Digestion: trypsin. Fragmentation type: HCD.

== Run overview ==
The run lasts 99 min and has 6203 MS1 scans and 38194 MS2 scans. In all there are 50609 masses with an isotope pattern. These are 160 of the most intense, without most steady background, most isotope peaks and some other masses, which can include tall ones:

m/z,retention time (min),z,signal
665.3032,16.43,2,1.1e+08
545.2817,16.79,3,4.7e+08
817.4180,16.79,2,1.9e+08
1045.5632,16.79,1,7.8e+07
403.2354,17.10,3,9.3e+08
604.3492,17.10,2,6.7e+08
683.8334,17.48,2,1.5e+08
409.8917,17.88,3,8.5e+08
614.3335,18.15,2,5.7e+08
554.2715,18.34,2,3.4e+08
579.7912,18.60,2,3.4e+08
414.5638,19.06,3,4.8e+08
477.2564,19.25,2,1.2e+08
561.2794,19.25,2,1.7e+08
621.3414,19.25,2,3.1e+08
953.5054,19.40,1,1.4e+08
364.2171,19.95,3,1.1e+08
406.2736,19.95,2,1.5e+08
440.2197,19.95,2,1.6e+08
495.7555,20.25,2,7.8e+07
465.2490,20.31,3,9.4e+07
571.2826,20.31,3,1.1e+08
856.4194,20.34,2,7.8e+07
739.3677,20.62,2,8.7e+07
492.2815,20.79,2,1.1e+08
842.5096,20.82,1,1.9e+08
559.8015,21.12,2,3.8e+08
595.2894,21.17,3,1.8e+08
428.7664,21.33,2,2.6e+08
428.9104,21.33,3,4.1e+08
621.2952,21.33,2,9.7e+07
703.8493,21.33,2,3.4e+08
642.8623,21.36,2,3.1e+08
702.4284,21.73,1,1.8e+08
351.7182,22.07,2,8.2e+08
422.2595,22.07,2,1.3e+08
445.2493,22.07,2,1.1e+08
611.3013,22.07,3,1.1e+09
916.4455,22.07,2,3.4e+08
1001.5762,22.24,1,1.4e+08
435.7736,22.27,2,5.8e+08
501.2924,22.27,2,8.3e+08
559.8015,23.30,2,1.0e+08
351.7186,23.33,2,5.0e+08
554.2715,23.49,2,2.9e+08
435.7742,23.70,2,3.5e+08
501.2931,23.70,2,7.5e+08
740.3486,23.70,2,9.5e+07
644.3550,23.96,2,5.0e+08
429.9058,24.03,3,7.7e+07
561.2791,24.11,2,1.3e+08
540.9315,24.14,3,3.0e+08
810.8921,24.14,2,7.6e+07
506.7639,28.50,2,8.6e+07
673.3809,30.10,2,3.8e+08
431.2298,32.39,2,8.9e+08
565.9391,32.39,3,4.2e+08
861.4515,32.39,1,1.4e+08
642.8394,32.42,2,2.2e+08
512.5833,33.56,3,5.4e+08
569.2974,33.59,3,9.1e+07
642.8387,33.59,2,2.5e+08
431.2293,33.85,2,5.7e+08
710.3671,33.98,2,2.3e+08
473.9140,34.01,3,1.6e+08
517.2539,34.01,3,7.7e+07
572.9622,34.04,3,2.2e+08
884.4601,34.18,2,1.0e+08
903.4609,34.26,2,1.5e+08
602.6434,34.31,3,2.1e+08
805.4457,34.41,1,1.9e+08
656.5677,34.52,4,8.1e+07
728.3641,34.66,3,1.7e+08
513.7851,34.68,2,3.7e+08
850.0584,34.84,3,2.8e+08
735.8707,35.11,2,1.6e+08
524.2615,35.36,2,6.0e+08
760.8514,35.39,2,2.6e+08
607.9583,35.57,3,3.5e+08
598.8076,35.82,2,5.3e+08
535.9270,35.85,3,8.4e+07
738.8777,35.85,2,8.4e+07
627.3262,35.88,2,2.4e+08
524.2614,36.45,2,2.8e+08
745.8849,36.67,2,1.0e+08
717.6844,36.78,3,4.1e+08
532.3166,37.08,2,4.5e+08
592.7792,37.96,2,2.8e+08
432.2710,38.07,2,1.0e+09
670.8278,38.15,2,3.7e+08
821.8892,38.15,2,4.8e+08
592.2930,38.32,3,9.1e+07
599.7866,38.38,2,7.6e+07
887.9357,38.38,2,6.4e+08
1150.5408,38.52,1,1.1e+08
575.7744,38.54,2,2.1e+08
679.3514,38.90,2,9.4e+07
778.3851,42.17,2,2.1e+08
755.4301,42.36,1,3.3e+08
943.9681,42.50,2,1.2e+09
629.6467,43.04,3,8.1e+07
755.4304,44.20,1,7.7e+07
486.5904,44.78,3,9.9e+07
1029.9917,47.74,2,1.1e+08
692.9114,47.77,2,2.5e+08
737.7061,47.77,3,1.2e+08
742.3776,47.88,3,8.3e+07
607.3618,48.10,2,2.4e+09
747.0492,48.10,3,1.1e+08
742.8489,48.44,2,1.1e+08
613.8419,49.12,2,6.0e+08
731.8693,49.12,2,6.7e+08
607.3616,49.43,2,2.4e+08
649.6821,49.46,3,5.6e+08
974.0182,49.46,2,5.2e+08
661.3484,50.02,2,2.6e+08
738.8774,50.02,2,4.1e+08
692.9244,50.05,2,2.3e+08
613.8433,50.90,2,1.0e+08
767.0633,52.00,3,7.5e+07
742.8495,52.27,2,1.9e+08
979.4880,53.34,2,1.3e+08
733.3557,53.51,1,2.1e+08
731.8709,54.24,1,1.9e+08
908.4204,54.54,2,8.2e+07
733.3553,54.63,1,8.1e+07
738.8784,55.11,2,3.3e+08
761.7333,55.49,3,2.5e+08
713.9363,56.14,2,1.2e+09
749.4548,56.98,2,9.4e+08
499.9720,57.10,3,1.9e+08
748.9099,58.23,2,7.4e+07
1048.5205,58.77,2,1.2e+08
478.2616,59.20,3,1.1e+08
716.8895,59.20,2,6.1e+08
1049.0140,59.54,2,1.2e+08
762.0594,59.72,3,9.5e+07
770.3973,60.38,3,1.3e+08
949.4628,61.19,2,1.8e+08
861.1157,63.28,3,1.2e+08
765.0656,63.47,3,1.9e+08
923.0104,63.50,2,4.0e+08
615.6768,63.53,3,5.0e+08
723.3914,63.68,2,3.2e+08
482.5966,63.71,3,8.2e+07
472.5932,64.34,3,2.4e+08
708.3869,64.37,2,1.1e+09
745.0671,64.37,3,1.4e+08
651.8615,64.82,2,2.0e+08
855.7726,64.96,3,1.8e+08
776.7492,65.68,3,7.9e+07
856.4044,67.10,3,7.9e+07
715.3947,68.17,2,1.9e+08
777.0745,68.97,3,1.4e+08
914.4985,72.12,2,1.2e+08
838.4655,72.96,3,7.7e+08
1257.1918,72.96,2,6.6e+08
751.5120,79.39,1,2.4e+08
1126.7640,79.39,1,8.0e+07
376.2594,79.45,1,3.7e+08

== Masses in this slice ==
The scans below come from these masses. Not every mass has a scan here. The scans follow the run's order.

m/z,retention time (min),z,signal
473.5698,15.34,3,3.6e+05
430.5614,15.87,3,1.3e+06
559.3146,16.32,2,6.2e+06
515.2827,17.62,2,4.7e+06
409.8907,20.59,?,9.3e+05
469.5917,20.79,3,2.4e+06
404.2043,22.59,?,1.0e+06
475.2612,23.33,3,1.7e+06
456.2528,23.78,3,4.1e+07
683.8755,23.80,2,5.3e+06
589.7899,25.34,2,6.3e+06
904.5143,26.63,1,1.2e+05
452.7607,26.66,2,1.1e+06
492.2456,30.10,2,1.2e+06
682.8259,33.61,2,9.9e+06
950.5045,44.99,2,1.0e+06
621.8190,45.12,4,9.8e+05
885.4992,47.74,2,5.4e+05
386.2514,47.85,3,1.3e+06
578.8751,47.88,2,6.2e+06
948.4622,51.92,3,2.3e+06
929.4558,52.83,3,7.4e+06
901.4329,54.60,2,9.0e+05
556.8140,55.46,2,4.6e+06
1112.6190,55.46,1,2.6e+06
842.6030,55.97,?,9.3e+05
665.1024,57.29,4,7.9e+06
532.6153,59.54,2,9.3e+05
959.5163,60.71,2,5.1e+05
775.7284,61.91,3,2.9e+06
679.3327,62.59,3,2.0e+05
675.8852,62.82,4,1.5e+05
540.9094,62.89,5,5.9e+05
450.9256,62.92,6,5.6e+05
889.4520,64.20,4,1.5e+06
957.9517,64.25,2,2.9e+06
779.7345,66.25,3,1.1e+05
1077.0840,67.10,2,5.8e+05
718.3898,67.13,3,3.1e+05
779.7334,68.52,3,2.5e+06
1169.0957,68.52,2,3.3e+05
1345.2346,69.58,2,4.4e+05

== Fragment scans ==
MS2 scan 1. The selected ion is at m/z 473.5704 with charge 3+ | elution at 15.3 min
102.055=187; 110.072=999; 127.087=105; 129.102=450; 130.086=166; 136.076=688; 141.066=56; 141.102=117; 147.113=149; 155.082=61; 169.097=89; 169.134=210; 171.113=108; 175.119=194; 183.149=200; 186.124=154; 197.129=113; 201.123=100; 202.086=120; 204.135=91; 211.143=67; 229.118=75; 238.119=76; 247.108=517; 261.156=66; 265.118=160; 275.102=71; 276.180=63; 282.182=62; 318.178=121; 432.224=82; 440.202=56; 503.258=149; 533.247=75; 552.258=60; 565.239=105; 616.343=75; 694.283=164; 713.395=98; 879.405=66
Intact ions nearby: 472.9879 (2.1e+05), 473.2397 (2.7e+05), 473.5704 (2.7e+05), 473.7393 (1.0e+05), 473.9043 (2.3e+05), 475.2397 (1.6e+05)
Suggested sequence: TPVELK[Carbamidomethyl]ETC[Carbamidomethyl]ER
Confidence: low, 40%
Fragment matches: 175.119 = y1 +R | 565.239 = y4 +TC[Carbamidomethyl]E | 694.283 = y5 +E | 879.405 = y6 +K[Carbamidomethyl] | 440.202 = y6^2+ | 552.258 = y8-H2O^2+ | 171.113 = a2 | 102.055 = immonium E

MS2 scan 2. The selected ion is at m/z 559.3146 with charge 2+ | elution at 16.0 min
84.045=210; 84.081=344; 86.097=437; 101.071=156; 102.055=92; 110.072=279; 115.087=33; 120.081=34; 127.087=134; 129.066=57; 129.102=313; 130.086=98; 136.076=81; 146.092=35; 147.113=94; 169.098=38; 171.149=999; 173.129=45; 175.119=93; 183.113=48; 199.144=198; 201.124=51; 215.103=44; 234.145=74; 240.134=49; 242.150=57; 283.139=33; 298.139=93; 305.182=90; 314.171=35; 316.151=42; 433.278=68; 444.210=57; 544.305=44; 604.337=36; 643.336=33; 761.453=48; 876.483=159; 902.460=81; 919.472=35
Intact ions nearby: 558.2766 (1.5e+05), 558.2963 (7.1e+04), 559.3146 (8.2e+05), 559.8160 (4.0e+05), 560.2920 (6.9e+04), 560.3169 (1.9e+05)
Suggested sequence: none found

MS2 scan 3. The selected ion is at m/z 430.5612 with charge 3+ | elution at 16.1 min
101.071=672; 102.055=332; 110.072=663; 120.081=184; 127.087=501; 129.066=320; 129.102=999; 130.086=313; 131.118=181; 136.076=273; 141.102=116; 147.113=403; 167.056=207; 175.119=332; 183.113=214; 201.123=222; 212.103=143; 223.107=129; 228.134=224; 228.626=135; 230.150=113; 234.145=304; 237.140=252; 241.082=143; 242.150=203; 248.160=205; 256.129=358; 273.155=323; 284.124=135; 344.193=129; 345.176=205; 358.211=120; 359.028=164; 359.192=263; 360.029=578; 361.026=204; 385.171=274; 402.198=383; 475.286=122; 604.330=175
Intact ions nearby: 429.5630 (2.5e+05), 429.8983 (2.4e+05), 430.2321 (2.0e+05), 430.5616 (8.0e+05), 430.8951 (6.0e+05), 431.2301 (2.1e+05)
Suggested sequence: TK[Carbamyl]EVGQEIQSK
Confidence: medium, 70%
Other contenders: [Carbamyl]-TKEVGQEIQSK [very low, 15%]
Fragment matches for the first candidate: 147.113 = y1 +K | 234.145 = y2 +S | 475.286 = y4 +IQ | 604.330 = y5 +E | 273.155 = b2 +TK[Carbamyl] | 402.198 = b3 +E | 129.102 = y1-H2O | 130.086 = y1-NH3 | 344.193 = y3-H2O | 345.176 = y3-NH3 | 256.129 = b2-NH3 | 385.171 = b3-NH3 | 101.071 = immonium Q | 102.055 = immonium E

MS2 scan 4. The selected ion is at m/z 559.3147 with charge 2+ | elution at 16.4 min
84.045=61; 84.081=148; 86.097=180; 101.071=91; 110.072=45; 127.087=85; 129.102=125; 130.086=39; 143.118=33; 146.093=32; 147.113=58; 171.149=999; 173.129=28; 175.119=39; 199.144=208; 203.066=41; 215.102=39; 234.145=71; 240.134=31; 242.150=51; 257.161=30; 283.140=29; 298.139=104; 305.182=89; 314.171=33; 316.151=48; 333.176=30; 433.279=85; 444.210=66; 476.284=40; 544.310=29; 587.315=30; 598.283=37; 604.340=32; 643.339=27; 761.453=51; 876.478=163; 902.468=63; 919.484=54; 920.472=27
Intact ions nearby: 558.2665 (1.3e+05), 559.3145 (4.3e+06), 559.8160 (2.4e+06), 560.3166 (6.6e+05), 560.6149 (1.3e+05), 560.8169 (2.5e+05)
Suggested sequence: VVDSLQK[Carbamyl]ASK
Confidence: low, 50%
Other contenders: [Carbamyl]-VVDSLQKASK [very low, 35%]
Fragment matches for the first candidate: 147.113 = y1 +K | 234.145 = y2 +S | 305.182 = y3 +A | 476.284 = y4 +K[Carbamyl] | 604.340 = y5 +Q | 919.484 = y8 +DSL | 199.144 = b2 +VV | 314.171 = b3 +D | 129.102 = y1-H2O | 130.086 = y1-NH3 | 587.315 = y5-NH3 | 171.149 = a2 | 203.066 = DS internal | 215.102 = VD internal | 242.150 = LQ internal | 298.139 = DSL-H2O internal | 316.151 = DSL internal | 444.210 = DSLQ internal | 84.045 = immonium Q-NH3 | 84.081 = immonium K-NH3 | 86.097 = immonium L/I | 101.071 = immonium Q

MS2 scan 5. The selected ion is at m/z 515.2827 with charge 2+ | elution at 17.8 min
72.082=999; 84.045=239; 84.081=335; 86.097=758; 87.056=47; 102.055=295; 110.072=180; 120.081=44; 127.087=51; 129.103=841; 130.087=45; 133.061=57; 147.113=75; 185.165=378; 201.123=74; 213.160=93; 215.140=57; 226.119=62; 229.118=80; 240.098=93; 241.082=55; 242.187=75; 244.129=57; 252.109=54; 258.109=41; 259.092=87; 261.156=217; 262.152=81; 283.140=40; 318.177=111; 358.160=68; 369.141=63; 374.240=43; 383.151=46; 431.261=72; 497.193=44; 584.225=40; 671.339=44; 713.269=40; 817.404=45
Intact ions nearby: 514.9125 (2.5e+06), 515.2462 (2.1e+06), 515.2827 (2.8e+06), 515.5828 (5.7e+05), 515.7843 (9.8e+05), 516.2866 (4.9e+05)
Suggested sequence: VLEQELGNK
Confidence: high, 99%
Fragment matches: 147.113 = y1 +K | 261.156 = y2 +N | 318.177 = y3 +G | 431.261 = y4 +L | 817.404 = y7 +EQE | 213.160 = b2 +VL | 129.103 = y1-H2O | 130.087 = y1-NH3 | 244.129 = y2-NH3 | 671.339 = y6-NH3 | 185.165 = a2 | 240.098 = EQ-H2O internal | 258.109 = EQ internal | 72.082 = immonium V | 84.045 = immonium E-H2O | 84.081 = immonium K-NH3 | 86.097 = immonium L/I | 87.056 = immonium N | 102.055 = immonium E

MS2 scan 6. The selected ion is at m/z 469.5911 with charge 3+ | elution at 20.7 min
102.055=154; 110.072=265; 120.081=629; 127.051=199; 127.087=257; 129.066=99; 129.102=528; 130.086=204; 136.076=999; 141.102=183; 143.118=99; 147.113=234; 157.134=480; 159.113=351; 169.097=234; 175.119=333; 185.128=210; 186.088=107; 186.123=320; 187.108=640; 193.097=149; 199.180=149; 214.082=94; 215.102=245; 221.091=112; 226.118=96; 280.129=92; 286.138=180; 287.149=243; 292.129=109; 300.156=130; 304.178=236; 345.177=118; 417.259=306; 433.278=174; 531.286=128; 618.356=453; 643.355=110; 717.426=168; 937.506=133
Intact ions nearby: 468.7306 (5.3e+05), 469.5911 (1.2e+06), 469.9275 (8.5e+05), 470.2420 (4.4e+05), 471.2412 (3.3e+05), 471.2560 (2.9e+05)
Suggested sequence: LADVAGYVGQK[Carbamidomethyl]TK
Confidence: medium, 75%
Fragment matches: 147.113 = y1 +K | 433.278 = y3 +K[Carbamidomethyl]T | 618.356 = y5 +GQ | 717.426 = y6 +V | 937.506 = y8 +GY | 185.128 = b2 +LA | 300.156 = b3 +D | 129.102 = y1-H2O | 130.086 = y1-NH3 | 157.134 = a2 | 286.138 = ADV internal | 292.129 = AGY internal | 136.076 = immonium Y

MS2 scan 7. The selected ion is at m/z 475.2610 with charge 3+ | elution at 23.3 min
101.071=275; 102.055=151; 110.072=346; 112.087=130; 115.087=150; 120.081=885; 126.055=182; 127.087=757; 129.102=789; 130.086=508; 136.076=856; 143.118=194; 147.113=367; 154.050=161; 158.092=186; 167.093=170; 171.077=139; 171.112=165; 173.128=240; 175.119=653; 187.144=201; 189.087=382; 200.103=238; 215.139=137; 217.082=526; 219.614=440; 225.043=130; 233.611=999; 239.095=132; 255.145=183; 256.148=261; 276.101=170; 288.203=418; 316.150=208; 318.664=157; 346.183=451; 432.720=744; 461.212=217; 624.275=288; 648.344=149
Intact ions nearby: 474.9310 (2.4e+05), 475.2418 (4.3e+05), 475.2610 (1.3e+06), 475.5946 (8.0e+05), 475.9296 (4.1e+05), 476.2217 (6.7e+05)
Suggested sequence: DRH[Carbamidomethyl]IGIDVNSIK
Confidence: very low, 30%
Other contenders: D[Carbamidomethyl]RHIGIDVNSIK [very low, 10%]
Fragment matches for the first candidate: 147.113 = y1 +K | 233.611 = b3^2+ +DRH[Carbamidomethyl] | 318.664 = b5^2+ +IG | 432.720 = b7^2+ +ID | 129.102 = y1-H2O | 130.086 = y1-NH3 | 110.072 = immonium H | 112.087 = immonium R-NH3

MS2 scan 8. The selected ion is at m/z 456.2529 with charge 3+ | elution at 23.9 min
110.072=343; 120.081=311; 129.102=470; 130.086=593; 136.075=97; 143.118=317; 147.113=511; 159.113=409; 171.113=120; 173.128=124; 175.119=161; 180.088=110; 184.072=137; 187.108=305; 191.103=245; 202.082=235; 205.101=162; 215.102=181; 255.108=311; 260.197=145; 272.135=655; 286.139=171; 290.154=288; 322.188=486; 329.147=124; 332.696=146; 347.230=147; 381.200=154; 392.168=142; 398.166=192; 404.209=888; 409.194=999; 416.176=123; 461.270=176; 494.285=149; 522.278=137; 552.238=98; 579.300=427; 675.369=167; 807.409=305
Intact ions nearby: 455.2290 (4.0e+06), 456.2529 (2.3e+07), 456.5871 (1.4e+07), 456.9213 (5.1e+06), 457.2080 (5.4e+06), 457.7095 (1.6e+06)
Suggested sequence: DRHIGIDVNSIK
Confidence: high, 99%
Fragment matches: 147.113 = y1 +K | 260.197 = y2 +I | 347.230 = y3 +S | 461.270 = y4 +N | 675.369 = y6 +DV | 272.135 = b2 +DR | 409.194 = b3 +H | 205.101 = b3^2+ | 522.278 = b4 +I | 579.300 = b5 +G | 290.154 = b5^2+ | 807.409 = b7 +ID | 404.209 = b7^2+ | 129.102 = y1-H2O | 130.086 = y1-NH3 | 255.108 = b2-NH3 | 392.168 = b3-NH3 | 381.200 = a3 | 494.285 = a4 | 143.118 = IG-CO internal | 171.113 = IG internal | 184.072 = NS-H2O internal | 187.108 = DV-CO internal | 202.082 = NS internal | 215.102 = DV internal | 286.139 = GID internal | 329.147 = DVN internal | 416.176 = DVNS internal | 110.072 = immonium H

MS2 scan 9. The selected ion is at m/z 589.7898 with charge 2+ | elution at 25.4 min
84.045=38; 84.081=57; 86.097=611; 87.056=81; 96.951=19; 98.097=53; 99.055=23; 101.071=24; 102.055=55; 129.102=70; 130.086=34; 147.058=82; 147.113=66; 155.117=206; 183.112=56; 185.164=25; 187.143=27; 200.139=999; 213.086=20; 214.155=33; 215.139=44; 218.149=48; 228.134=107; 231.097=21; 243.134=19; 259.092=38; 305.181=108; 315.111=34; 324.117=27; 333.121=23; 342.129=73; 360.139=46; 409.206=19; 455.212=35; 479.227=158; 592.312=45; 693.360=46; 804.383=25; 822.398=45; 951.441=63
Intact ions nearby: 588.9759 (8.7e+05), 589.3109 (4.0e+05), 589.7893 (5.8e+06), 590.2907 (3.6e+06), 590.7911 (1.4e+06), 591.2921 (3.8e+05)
Suggested sequence: unidentified

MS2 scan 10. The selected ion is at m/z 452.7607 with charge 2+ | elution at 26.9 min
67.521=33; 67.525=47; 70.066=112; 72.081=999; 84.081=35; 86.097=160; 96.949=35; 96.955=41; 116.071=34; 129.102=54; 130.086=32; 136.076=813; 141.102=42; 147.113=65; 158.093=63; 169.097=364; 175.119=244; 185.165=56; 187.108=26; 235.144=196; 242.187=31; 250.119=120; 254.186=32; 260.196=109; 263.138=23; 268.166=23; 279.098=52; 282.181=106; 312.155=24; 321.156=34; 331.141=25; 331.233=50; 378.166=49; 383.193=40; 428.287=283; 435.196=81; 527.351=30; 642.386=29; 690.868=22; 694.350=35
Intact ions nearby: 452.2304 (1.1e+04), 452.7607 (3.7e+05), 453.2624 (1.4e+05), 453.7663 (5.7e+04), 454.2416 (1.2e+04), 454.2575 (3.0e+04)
Suggested sequence: VYDVPAIK
Confidence: high, 99%
Fragment matches: 147.113 = y1 +K | 260.196 = y2 +I | 331.233 = y3 +A | 428.287 = y4 +P | 527.351 = y5 +V | 642.386 = y6 +D | 263.138 = b2 +VY | 378.166 = b3 +D | 129.102 = y1-H2O | 130.086 = y1-NH3 | 242.187 = y2-H2O | 235.144 = a2 | 141.102 = PA-CO internal | 169.097 = PA internal | 268.166 = VPA internal | 279.098 = YD internal | 282.181 = PAI internal | 312.155 = DVP internal | 383.193 = DVPA internal | 70.066 = immonium P | 72.081 = immonium V | 84.081 = immonium K-NH3 | 86.097 = immonium L/I | 136.076 = immonium Y

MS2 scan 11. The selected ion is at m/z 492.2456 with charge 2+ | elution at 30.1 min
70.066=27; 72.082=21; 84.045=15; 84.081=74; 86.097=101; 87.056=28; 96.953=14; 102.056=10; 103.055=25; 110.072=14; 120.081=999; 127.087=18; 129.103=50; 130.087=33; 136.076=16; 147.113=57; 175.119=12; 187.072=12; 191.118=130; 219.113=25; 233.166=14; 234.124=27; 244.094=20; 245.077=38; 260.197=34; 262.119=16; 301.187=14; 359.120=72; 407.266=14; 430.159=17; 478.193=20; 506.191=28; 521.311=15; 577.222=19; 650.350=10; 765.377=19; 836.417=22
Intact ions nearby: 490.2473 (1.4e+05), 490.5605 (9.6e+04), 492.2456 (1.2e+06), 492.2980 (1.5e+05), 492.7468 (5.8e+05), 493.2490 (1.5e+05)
Suggested sequence: FADENFIK
Confidence: high, 99%
Fragment matches: 147.113 = y1 +K | 260.197 = y2 +I | 407.266 = y3 +F | 521.311 = y4 +N | 650.350 = y5 +E | 765.377 = y6 +D | 836.417 = y7 +A | 219.113 = b2 +FA | 577.222 = b5 +DEN | 129.103 = y1-H2O | 130.087 = y1-NH3 | 191.118 = a2 | 187.072 = AD internal | 234.124 = NF-CO internal | 244.094 = EN internal | 245.077 = DE internal | 262.119 = NF internal | 359.120 = DEN internal | 430.159 = ADEN internal | 506.191 = DENF internal | 84.045 = immonium E-H2O | 84.081 = immonium K-NH3 | 86.097 = immonium L/I | 87.056 = immonium N | 102.056 = immonium E | 120.081 = immonium F

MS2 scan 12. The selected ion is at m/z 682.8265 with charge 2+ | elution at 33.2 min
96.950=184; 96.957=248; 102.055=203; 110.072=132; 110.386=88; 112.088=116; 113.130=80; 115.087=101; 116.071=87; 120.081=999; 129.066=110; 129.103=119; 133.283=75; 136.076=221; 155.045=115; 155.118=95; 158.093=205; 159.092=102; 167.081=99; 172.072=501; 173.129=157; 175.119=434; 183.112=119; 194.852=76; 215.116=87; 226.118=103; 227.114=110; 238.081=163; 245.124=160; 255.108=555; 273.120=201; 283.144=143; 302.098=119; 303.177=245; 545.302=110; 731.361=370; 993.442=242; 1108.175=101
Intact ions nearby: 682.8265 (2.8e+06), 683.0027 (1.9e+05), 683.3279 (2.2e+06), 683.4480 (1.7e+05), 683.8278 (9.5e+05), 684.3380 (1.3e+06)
Suggested sequence: GNTVFDGELEAGR
Confidence: high, 99%
Fragment matches: 175.119 = y1 +R | 303.177 = y3 +AG | 545.302 = y5 +LE | 731.361 = y7 +GE | 172.072 = b2 +GN | 273.120 = b3 +T | 158.093 = y1-NH3 | 215.116 = y2-NH3 | 155.045 = b2-NH3 | 255.108 = b3-H2O | 245.124 = a3 | 129.066 = AG internal | 302.098 = DGE internal | 102.055 = immonium E | 112.088 = immonium R-NH3 | 120.081 = immonium F

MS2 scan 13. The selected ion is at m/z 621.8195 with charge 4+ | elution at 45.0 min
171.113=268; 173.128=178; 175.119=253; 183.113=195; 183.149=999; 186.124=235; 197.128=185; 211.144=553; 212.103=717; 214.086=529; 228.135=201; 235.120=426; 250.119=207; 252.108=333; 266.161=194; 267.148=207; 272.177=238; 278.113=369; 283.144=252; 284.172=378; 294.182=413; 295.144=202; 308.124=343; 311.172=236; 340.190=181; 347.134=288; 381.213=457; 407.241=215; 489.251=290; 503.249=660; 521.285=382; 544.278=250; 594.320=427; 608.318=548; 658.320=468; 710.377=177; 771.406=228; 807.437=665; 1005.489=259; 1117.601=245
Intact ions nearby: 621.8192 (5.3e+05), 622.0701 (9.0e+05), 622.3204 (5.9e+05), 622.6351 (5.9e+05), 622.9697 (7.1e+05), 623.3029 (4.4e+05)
Suggested sequence: VAVHNPYSHPLPIC[Carbamidomethyl]QINYSFK
Confidence: high, 99%
Fragment matches: 294.182 = y2 +FK | 381.213 = y3 +S | 544.278 = y4 +Y | 658.320 = y5 +N | 771.406 = y6 +I | 171.113 = b2 +VA | 407.241 = b4 +VH | 521.285 = b5 +N | 1005.489 = b9 | 503.249 = b9^2+ | 608.318 = b11^2+ +PL

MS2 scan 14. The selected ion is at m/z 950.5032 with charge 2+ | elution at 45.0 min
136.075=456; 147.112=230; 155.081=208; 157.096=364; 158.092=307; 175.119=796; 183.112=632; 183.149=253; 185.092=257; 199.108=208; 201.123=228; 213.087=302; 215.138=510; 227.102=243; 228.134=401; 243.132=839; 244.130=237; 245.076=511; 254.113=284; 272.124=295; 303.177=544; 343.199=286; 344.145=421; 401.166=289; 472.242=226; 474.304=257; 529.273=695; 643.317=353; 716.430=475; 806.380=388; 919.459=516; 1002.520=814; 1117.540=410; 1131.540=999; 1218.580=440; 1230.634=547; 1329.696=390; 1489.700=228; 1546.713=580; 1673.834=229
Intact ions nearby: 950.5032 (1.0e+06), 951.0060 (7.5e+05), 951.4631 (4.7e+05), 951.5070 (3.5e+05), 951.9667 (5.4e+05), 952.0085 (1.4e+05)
Suggested sequence: VKDEVVLDGNDIELVSR
Confidence: high, 99%
Fragment matches: 175.119 = y1 +R | 474.304 = y4 +LVS | 716.430 = y6 +IE | 1002.520 = y9 +GND | 1117.540 = y10 +D | 1230.634 = y11 +L | 1329.696 = y12 +V | 343.199 = b3 +VKD | 472.242 = b4 +E | 158.092 = y1-NH3 | 344.145 = DEV internal

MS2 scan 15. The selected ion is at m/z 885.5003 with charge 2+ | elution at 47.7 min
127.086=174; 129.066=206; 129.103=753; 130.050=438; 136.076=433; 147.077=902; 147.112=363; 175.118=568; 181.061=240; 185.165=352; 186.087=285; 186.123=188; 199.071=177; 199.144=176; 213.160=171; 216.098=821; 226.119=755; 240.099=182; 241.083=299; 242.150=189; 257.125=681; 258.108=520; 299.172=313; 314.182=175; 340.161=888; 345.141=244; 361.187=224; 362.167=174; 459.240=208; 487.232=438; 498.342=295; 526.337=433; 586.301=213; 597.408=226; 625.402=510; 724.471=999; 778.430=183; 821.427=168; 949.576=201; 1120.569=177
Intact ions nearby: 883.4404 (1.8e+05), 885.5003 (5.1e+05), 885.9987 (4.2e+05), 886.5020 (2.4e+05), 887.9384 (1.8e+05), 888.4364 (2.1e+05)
Suggested sequence: KGQLVVVPQNFVVSQQ
Confidence: high, 99%
Fragment matches: 147.077 = y1 +Q | 362.167 = y3 +SQ | 186.123 = b2 +KG | 314.182 = b3 +Q | 526.337 = b5 +LV | 625.402 = b6 +V | 724.471 = b7 +V | 949.576 = b9 +PQ | 129.066 = y1-H2O | 130.050 = y1-NH3 | 257.125 = y2-H2O | 258.108 = y2-NH3 | 345.141 = y3-NH3 | 498.342 = a5 | 597.408 = a6 | 299.172 = GQL internal | 340.161 = PQN internal | 361.187 = NFV internal | 487.232 = PQNF internal | 586.301 = PQNFV internal

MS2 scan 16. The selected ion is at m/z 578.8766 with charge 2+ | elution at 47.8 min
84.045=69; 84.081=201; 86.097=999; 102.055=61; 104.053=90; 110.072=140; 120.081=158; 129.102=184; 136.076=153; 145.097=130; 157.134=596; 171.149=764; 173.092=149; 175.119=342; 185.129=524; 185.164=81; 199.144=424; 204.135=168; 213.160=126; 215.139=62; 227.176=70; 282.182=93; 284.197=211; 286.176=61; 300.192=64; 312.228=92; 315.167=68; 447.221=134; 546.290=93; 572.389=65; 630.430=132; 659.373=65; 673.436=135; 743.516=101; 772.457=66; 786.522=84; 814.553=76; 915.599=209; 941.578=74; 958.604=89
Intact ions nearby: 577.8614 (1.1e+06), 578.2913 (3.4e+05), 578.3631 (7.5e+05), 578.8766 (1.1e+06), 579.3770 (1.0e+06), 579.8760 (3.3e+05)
Suggested sequence: VVTALTLLK[Carbamyl]R
Confidence: fairly high, 90%
Fragment matches: 175.119 = y1 +R | 572.389 = y4 +LLK[Carbamyl] | 673.436 = y5 +T | 786.522 = y6 +L | 958.604 = y8 +TA | 199.144 = b2 +VV | 300.192 = b3 +T | 941.578 = y8-NH3 | 282.182 = b3-H2O | 171.149 = a2 | 145.097 = TA-CO internal | 157.134 = AL-CO internal | 173.092 = TA internal | 185.129 = AL internal | 215.139 = LT internal | 227.176 = LL internal | 286.176 = TAL internal | 86.097 = immonium L/I

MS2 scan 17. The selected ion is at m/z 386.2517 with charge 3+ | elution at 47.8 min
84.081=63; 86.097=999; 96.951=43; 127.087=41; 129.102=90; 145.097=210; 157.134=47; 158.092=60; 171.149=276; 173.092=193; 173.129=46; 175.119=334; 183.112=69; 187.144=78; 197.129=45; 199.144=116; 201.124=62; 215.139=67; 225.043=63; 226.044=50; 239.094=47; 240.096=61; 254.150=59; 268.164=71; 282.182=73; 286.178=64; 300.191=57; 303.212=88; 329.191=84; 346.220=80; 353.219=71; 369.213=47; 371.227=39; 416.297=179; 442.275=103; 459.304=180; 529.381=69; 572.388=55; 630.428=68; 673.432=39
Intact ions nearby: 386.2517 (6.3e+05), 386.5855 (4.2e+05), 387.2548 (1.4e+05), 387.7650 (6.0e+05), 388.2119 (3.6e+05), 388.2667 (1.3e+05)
Same neutral mass as scan 16, at another charge and at about the same time. The peaks in common include scan 16's b2, b3, y1, y4 and y5.
Suggested sequence: VVTALTLLK[Carbamyl]R
Confidence: fairly high, 90%
Fragment matches: 175.119 = y1 +R | 346.220 = y2 +K[Carbamyl] | 459.304 = y3 +L | 572.388 = y4 +L | 673.432 = y5 +T | 199.144 = b2 +VV | 300.191 = b3 +T | 371.227 = b4 +A | 158.092 = y1-NH3 | 329.191 = y2-NH3 | 442.275 = y3-NH3 | 282.182 = b3-H2O | 353.219 = b4-H2O | 171.149 = a2 | 145.097 = TA-CO internal | 173.092 = TA internal | 173.129 = VT-CO internal | 183.112 = VT-H2O internal | 187.144 = LT-CO internal | 197.129 = LT-H2O internal | 201.124 = VT internal | 215.139 = LT internal | 268.164 = TAL-H2O internal | 286.178 = TAL internal | 86.097 = immonium L/I

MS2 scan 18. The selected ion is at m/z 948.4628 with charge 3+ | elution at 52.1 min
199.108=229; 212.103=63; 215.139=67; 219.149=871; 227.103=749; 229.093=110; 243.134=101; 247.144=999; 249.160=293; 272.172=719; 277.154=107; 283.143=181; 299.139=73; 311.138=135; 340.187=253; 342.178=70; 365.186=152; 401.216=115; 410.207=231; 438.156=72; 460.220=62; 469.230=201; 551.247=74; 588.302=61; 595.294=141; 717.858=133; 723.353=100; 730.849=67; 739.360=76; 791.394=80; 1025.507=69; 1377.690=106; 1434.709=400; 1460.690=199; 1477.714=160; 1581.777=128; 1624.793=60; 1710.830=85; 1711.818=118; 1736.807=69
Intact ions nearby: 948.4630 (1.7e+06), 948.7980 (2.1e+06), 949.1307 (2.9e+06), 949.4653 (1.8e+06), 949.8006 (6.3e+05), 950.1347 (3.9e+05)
Suggested sequence: VFYLGGNPEIEFPETQQK[Succinyl]QHEPR
Confidence: very low, 30%
Fragment matches: 272.172 = y2 +PR | 401.216 = y3 +E | 1477.714 = y11 | 739.360 = y11^2+ | 1624.793 = y12 +F | 247.144 = b2 +VF | 410.207 = b3 +Y | 1460.690 = y11-NH3 | 730.849 = y11-NH3^2+ | 1736.807 = y13-NH3 | 219.149 = a2 | 199.108 = PE-CO internal | 212.103 = NP internal | 215.139 = EI-CO internal | 227.103 = PE internal | 229.093 = GGN internal | 243.134 = EI internal | 249.160 = YL-CO internal | 277.154 = YL internal | 283.143 = FY-CO internal | 311.138 = FY internal | 340.187 = PEI internal | 342.178 = LGGN internal | 469.230 = PEIE internal

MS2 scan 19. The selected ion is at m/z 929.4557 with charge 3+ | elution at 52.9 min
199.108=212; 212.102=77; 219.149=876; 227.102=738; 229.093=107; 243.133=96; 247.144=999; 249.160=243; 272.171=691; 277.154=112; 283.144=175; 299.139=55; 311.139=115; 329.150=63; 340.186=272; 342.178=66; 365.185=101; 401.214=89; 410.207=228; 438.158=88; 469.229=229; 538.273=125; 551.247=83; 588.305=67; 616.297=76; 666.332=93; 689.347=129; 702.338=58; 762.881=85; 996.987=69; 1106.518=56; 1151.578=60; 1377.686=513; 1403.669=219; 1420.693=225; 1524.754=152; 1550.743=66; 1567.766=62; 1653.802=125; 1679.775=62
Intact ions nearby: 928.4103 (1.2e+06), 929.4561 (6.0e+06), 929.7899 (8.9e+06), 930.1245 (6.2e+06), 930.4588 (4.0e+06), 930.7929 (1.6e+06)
Suggested sequence: unassigned

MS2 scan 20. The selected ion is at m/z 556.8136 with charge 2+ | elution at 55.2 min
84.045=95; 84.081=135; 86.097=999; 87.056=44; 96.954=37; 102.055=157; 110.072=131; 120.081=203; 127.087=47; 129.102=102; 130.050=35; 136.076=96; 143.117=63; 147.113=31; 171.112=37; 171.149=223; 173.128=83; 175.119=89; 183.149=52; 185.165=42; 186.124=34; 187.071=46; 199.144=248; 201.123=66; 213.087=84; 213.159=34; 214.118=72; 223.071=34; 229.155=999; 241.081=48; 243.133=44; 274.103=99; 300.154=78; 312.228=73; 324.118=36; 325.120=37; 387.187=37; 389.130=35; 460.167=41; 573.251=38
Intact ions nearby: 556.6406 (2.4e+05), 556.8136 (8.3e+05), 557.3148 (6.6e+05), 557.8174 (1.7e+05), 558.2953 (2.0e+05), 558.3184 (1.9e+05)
Suggested sequence: VVIADSGELPL
Confidence: fairly high, 90%
Fragment matches: 229.155 = y2 +PL | 199.144 = b2 +VV | 312.228 = b3 +I | 171.149 = a2 | 185.165 = VI-CO internal | 187.071 = AD internal | 213.159 = VI internal | 243.133 = EL internal | 274.103 = ADS internal | 300.154 = IAD internal | 387.187 = IADS internal | 389.130 = DSGE internal | 84.045 = immonium E-H2O | 86.097 = immonium L/I | 102.055 = immonium E

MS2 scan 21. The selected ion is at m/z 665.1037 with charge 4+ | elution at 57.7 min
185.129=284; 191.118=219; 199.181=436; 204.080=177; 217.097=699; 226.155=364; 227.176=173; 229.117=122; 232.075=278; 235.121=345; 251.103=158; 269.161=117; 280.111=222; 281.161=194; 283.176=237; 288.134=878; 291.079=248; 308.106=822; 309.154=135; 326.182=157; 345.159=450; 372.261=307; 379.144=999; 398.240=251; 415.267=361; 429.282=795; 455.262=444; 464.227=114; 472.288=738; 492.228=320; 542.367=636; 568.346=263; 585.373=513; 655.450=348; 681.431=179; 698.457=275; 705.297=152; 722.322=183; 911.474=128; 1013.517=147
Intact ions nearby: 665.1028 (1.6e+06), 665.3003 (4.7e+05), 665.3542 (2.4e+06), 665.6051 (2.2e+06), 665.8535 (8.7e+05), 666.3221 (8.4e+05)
Suggested sequence: unidentified

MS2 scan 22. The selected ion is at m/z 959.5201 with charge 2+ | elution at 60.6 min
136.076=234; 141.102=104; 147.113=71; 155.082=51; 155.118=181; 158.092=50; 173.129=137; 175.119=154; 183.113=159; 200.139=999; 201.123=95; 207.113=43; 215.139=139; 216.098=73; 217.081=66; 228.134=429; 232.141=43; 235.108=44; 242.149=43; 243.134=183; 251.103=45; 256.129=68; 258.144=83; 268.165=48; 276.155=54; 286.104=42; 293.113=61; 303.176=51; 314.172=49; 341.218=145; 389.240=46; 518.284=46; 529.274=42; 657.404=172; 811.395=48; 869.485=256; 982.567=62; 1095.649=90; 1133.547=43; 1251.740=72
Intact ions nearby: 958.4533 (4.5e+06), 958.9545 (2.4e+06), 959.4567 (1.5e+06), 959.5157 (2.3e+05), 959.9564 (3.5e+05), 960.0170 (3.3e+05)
Suggested sequence: SISESYGVLIPDQGIALR
Confidence: fairly high, 90%
Fragment matches: 175.119 = y1 +R | 657.404 = y6 | 869.485 = y8 +PD | 982.567 = y9 +I | 1095.649 = y10 +L | 1251.740 = y12 +GV | 201.123 = b2 +SI | 158.092 = y1-NH3 | 183.113 = b2-H2O | 173.129 = a2 | 242.149 = GIA internal | 136.076 = immonium Y

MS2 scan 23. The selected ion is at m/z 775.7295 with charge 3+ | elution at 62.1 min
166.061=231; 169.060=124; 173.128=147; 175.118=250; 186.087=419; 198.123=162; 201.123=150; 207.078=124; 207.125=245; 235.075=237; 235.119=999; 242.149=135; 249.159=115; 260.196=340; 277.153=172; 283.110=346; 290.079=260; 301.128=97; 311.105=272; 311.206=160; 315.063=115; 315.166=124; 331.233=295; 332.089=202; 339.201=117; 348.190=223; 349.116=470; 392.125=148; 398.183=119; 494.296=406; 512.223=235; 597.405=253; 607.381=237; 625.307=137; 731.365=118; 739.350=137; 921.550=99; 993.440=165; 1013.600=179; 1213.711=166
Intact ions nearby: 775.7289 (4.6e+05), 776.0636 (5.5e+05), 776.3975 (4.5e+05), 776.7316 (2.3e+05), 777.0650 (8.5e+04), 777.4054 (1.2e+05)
Suggested sequence: NTMFVPHYN[Deamidated]LNANSIIYALK via the M+1 peak
Confidence: very low, 35%
Other contenders: NTMFVPHYNLN[Deamidated]ANSIIYALK via the M+1 peak [very low, 30%]; N[Deamidated]TMFVPHYNLNANSIIYALK via the M+1 peak [very low, 20%]
Fragment matches for the first candidate: 260.196 = y2 +LK | 331.233 = y3 +A | 494.296 = y4 +Y | 607.381 = y5 +I

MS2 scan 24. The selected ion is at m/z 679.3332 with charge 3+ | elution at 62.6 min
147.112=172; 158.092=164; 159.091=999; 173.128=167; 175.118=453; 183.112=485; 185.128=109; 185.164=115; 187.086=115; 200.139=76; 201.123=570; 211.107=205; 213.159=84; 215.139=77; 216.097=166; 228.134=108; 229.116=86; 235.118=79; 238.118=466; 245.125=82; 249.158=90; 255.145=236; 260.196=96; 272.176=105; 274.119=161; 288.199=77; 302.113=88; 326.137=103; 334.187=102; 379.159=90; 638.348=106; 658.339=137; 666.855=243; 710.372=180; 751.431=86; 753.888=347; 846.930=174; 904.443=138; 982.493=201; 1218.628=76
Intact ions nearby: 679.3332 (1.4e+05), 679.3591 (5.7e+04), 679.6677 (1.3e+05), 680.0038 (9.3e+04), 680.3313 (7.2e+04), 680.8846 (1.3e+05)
Suggested sequence: EVDWSSPPRPLSEFFSR
Confidence: fairly high, 90%
Fragment matches: 175.118 = y1 +R | 982.493 = y8 | 666.855 = y11^2+ +PPR | 710.372 = y12^2+ +S | 753.888 = y13^2+ +S | 846.930 = y14^2+ +W | 904.443 = y15^2+ +D | 229.116 = b2 +EV | 158.092 = y1-NH3 | 245.125 = y2-NH3 | 1218.628 = y10-NH3 | 658.339 = y11-NH3^2+ | 211.107 = b2-H2O | 326.137 = b3-H2O | 201.123 = a2 | 274.119 = WS internal | 302.113 = DW internal | 159.091 = immonium W

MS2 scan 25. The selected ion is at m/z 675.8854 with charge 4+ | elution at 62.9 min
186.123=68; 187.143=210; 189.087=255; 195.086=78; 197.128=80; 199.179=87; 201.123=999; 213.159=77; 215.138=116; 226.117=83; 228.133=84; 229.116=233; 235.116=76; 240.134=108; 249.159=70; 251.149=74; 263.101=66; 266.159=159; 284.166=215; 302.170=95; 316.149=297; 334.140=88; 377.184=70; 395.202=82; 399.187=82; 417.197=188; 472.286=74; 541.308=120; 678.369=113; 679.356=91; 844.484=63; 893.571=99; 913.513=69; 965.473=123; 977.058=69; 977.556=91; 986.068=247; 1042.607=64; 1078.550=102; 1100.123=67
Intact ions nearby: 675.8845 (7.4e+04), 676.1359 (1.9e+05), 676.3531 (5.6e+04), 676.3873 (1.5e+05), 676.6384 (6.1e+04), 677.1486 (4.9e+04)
Suggested sequence: TVTSLDLPVLRWLKLSAEHGSLHK
Confidence: fairly high, 90%
Fragment matches: 541.308 = y5 | 678.369 = y6 +H | 965.473 = y9 +SAE | 1078.550 = y10 +L | 986.068 = y17^2+ | 1042.607 = y18^2+ +L | 1100.123 = y19^2+ +D | 201.123 = b2 +TV | 302.170 = b3 +T | 266.159 = y2-H2O | 395.202 = y7-H2O^2+ | 977.058 = y17-H2O^2+ | 977.556 = y17-NH3^2+ | 189.087 = TS internal | 195.086 = HG internal | 197.128 = PV internal | 213.159 = VL internal | 229.116 = LD internal | 251.149 = LH internal | 316.149 = SLD internal | 417.197 = TSLD internal

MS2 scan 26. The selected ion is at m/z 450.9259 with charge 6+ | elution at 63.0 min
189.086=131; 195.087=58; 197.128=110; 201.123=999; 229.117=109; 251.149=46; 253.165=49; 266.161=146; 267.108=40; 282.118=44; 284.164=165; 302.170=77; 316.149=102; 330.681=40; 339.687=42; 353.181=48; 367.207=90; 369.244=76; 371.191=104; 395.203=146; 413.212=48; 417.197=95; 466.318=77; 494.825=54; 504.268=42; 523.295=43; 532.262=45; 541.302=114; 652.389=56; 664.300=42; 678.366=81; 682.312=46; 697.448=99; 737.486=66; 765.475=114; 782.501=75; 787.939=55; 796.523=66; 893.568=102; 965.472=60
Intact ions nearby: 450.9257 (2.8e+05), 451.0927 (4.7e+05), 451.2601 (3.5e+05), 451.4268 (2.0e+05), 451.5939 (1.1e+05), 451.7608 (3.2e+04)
Same neutral mass as scan 25, in a different charge state and at about the same time. The peaks in common include scan 25's b2, b3, y5, y6 and y9.
Suggested sequence: TVTSLDLPVLRWLKLSAEHGSLHK
Confidence: low, 60%
Fragment matches: 541.302 = y5 | 678.366 = y6 +H | 339.687 = y6^2+ | 965.472 = y9 +SAE | 201.123 = b2 +TV | 302.170 = b3 +T | 266.161 = y2-H2O | 523.295 = y5-H2O | 330.681 = y6-H2O^2+ | 395.203 = y7-H2O^2+ | 371.191 = b4-H2O | 189.086 = TS internal | 195.087 = HG internal | 197.128 = PV internal | 229.117 = LD internal | 251.149 = LH internal | 267.108 = EH internal | 282.118 = HGS internal | 316.149 = SLD internal | 417.197 = TSLD internal | 652.389 = PVLRW internal | 765.475 = PVLRWL internal

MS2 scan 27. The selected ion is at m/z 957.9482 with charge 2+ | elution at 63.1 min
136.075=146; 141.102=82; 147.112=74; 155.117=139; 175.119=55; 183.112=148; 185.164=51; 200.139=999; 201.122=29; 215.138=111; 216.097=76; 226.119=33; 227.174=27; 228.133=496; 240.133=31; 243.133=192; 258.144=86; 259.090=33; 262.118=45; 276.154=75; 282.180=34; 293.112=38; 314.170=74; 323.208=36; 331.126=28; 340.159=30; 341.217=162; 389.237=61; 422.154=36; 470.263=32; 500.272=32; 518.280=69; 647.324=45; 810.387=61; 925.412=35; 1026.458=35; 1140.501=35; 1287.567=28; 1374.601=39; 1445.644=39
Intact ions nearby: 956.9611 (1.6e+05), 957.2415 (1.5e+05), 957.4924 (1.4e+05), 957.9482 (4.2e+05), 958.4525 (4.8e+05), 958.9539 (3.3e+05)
Suggested sequence: NILEASFNTDYEEIEK
Confidence: high, 99%
Fragment matches: 147.112 = y1 +K | 276.154 = y2 +E | 389.237 = y3 +I | 518.280 = y4 +E | 647.324 = y5 +E | 810.387 = y6 +Y | 925.412 = y7 +D | 1026.458 = y8 +T | 1140.501 = y9 +N | 1287.567 = y10 +F | 1374.601 = y11 +S | 1445.644 = y12 +A | 228.133 = b2 +NI | 341.217 = b3 +L | 470.263 = b4 +E | 258.144 = y2-H2O | 500.272 = y4-H2O | 323.208 = b3-H2O | 200.139 = a2 | 215.138 = LE-CO internal | 216.097 = NT internal | 227.174 = IL internal | 243.133 = LE internal | 259.090 = EE internal | 262.118 = FN internal | 293.112 = YE internal | 314.170 = LEA internal | 331.126 = NTD internal | 422.154 = YEE internal | 136.075 = immonium Y

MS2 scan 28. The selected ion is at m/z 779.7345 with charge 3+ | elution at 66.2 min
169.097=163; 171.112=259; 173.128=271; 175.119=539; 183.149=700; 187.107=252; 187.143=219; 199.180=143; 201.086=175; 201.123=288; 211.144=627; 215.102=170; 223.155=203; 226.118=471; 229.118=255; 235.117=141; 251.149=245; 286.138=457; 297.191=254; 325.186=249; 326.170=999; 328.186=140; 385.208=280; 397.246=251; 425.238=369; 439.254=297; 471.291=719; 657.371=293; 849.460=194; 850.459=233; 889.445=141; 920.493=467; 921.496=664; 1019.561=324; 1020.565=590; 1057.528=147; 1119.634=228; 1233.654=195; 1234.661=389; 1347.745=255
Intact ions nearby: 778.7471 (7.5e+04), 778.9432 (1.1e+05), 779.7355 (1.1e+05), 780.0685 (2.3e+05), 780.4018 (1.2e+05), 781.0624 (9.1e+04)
Suggested sequence: VGLDVAEAQHLFDGLDWPGAVK
Confidence: low, 60%
Fragment matches: 471.291 = y5 | 657.371 = y6 +W | 1057.528 = y10 | 385.208 = b4

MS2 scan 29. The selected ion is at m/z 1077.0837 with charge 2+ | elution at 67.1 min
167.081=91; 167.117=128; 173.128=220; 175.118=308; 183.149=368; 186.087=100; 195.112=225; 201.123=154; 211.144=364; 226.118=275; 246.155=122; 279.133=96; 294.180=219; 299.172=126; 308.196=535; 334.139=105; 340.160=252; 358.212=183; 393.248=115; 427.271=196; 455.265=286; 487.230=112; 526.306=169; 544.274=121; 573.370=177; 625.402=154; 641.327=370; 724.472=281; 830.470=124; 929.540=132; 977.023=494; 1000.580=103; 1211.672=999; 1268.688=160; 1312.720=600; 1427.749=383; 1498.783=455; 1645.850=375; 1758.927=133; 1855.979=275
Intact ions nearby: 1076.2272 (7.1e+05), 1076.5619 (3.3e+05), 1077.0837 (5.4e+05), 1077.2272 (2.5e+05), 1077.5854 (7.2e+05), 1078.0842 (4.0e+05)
Suggested sequence: SLPPLFADTPNAVQELTIAR
Confidence: high, 99%
Fragment matches: 175.118 = y1 +R | 246.155 = y2 +A | 573.370 = y5 +LTI | 830.470 = y7 +QE | 929.540 = y8 +V | 1000.580 = y9 +A | 1211.672 = y11 +PN | 1312.720 = y12 +T | 1427.749 = y13 +D | 1498.783 = y14 +A | 1645.850 = y15 +F | 1758.927 = y16 +L | 1855.979 = y17 +P | 977.023 = y18^2+ +P | 201.123 = b2 +SL | 173.128 = a2 | 167.117 = PP-CO internal | 183.149 = LP-CO internal | 186.087 = NA internal | 195.112 = PP internal | 211.144 = LP internal | 299.172 = AVQ internal | 308.196 = LPP internal | 334.139 = FAD internal | 358.212 = PLF internal | 455.265 = PPLF internal | 544.274 = PLFAD internal | 641.327 = PPLFAD internal

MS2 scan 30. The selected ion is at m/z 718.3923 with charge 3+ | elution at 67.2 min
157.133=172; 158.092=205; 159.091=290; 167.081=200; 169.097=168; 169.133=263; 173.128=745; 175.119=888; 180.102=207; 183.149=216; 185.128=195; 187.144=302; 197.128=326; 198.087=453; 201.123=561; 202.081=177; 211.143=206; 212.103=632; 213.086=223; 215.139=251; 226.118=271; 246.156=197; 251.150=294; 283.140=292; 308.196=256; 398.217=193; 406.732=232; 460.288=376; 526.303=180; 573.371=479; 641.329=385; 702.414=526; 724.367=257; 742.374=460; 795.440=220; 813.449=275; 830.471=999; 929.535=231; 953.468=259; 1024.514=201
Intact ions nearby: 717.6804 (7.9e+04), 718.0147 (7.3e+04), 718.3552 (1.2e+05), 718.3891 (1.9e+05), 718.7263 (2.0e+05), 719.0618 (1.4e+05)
The same neutral mass as scan 29, in a different charge state and at about the same time. Shared peaks include that scan's b2, y1, y2, y5, y7 and y8.
Suggested sequence: SLPPLFADTPNAVQELTIAR
Confidence: fairly high, 90%
Fragment matches: 175.119 = y1 +R | 246.156 = y2 +A | 460.288 = y4 +TI | 573.371 = y5 +L | 702.414 = y6 +E | 830.471 = y7 +Q | 929.535 = y8 +V | 201.123 = b2 +SL | 158.092 = y1-NH3 | 813.449 = y7-NH3 | 406.732 = y7-H2O^2+ | 173.128 = a2 | 157.133 = IA-CO internal | 183.149 = LP-CO internal | 185.128 = IA internal | 187.144 = LT-CO internal | 197.128 = LT-H2O internal | 211.143 = LP internal | 212.103 = PN internal | 215.139 = LT internal | 283.140 = PNA internal | 308.196 = LPP internal | 526.303 = PPLFA internal | 641.329 = PPLFAD internal

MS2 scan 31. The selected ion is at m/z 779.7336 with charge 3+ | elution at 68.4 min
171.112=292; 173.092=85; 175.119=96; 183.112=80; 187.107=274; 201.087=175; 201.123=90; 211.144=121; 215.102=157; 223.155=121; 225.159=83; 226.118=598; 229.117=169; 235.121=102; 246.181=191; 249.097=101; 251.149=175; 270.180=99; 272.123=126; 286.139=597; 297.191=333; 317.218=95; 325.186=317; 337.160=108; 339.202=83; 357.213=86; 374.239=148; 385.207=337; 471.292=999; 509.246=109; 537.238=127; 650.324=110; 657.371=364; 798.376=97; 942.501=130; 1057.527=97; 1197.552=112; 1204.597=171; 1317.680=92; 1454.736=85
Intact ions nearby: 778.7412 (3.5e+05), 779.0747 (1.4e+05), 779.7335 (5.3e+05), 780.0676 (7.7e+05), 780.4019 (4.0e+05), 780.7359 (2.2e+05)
Suggested sequence: VGLDVAEAQHLFDGLDWPGAVK
Confidence: high, 99%
Fragment matches: 246.181 = y2 +VK | 317.218 = y3 +A | 374.239 = y4 +G | 471.292 = y5 +P | 657.371 = y6 +W | 942.501 = y9 +GLD | 1057.527 = y10 +D | 1204.597 = y11 +F | 1317.680 = y12 +L | 1454.736 = y13 +H | 270.180 = b3 +VGL | 385.207 = b4 +D | 357.213 = y4-NH3 | 226.118 = PGA internal | 272.123 = AEA internal | 286.139 = GLD internal | 325.186 = PGAV internal | 337.160 = AQH internal

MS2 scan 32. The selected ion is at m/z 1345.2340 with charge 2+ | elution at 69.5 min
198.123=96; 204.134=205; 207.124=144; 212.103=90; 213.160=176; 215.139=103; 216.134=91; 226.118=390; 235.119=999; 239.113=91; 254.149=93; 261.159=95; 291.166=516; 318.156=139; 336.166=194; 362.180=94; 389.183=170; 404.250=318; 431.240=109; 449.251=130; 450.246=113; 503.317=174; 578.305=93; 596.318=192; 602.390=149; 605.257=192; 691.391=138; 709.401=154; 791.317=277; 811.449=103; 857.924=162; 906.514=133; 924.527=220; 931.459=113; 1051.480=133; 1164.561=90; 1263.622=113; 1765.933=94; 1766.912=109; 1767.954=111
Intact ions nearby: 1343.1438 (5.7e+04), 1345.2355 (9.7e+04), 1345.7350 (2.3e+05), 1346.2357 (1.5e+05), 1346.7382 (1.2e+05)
Suggested sequence: SKPHTLFLPQYTDADFILVVLSGK
Confidence: low, 45%
Other contenders: SKPHTIFLPQYTDADFILVVLSGK [low, 45%]
Fragment matches for the first candidate: 204.134 = y2 +GK | 291.166 = y3 +S | 404.250 = y4 +L | 503.317 = y5 +V | 602.390 = y6 +V | 1765.933 = y16 | 216.134 = b2 +SK | 450.246 = b4 +PH | 811.449 = b7 +TLF | 924.527 = b8 +L | 857.924 = b15^2+ | 931.459 = b16^2+ +F | 198.123 = b2-H2O | 906.514 = b8-H2O | 318.156 = PHT-H2O internal | 336.166 = PHT internal | 389.183 = PQY internal | 449.251 = PHTL internal | 596.318 = PHTLF internal | 605.257 = PQYTD internal | 709.401 = PHTLFL internal

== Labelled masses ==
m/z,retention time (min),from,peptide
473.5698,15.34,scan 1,TPVELK[Carbamidomethyl]ETC[Carbamidomethyl]ER (only a guess)
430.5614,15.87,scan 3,TK[Carbamyl]EVGQEIQSK (site uncertain)
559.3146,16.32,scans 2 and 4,VVDSLQK[Carbamyl]ASK (site uncertain)
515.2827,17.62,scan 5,VLEQELGNK
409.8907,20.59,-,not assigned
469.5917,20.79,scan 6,LADVAGYVGQK[Carbamidomethyl]TK (uncertain)
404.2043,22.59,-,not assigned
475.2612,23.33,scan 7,DRH[Carbamidomethyl]IGIDVNSIK (only a guess)
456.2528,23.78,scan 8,DRHIGIDVNSIK
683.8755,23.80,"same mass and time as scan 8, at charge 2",DRHIGIDVNSIK
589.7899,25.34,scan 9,not assigned
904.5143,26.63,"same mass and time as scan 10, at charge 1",VYDVPAIK
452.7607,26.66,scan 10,VYDVPAIK
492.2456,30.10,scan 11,FADENFIK
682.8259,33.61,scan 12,GNTVFDGELEAGR
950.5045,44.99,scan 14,VKDEVVLDGNDIELVSR
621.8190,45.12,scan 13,VAVHNPYSHPLPIC[Carbamidomethyl]QINYSFK
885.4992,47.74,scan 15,KGQLVVVPQNFVVSQQ
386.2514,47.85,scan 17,VVTALTLLK[Carbamyl]R
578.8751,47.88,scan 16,VVTALTLLK[Carbamyl]R
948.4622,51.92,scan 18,VFYLGGNPEIEFPETQQK[Succinyl]QHEPR (only a guess)
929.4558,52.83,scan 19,not assigned
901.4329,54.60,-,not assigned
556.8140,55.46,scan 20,VVIADSGELPL
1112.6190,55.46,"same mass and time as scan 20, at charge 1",VVIADSGELPL
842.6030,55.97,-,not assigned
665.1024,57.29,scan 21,not assigned
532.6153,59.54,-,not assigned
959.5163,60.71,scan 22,SISESYGVLIPDQGIALR
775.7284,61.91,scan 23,NTMFVPHYN[Deamidated]LNANSIIYALK via the M+1 peak (only a guess)
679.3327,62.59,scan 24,EVDWSSPPRPLSEFFSR
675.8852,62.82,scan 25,TVTSLDLPVLRWLKLSAEHGSLHK
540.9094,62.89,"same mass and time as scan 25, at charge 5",TVTSLDLPVLRWLKLSAEHGSLHK
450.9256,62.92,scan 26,TVTSLDLPVLRWLKLSAEHGSLHK (uncertain)
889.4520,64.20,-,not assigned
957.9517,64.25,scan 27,NILEASFNTDYEEIEK
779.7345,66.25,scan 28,VGLDVAEAQHLFDGLDWPGAVK (uncertain)
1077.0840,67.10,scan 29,SLPPLFADTPNAVQELTIAR
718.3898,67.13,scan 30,SLPPLFADTPNAVQELTIAR
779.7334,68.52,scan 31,VGLDVAEAQHLFDGLDWPGAVK
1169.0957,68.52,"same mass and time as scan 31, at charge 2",VGLDVAEAQHLFDGLDWPGAVK
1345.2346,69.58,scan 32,SKPHTLFLPQYTDADFILVVLSGK (I or L uncertain)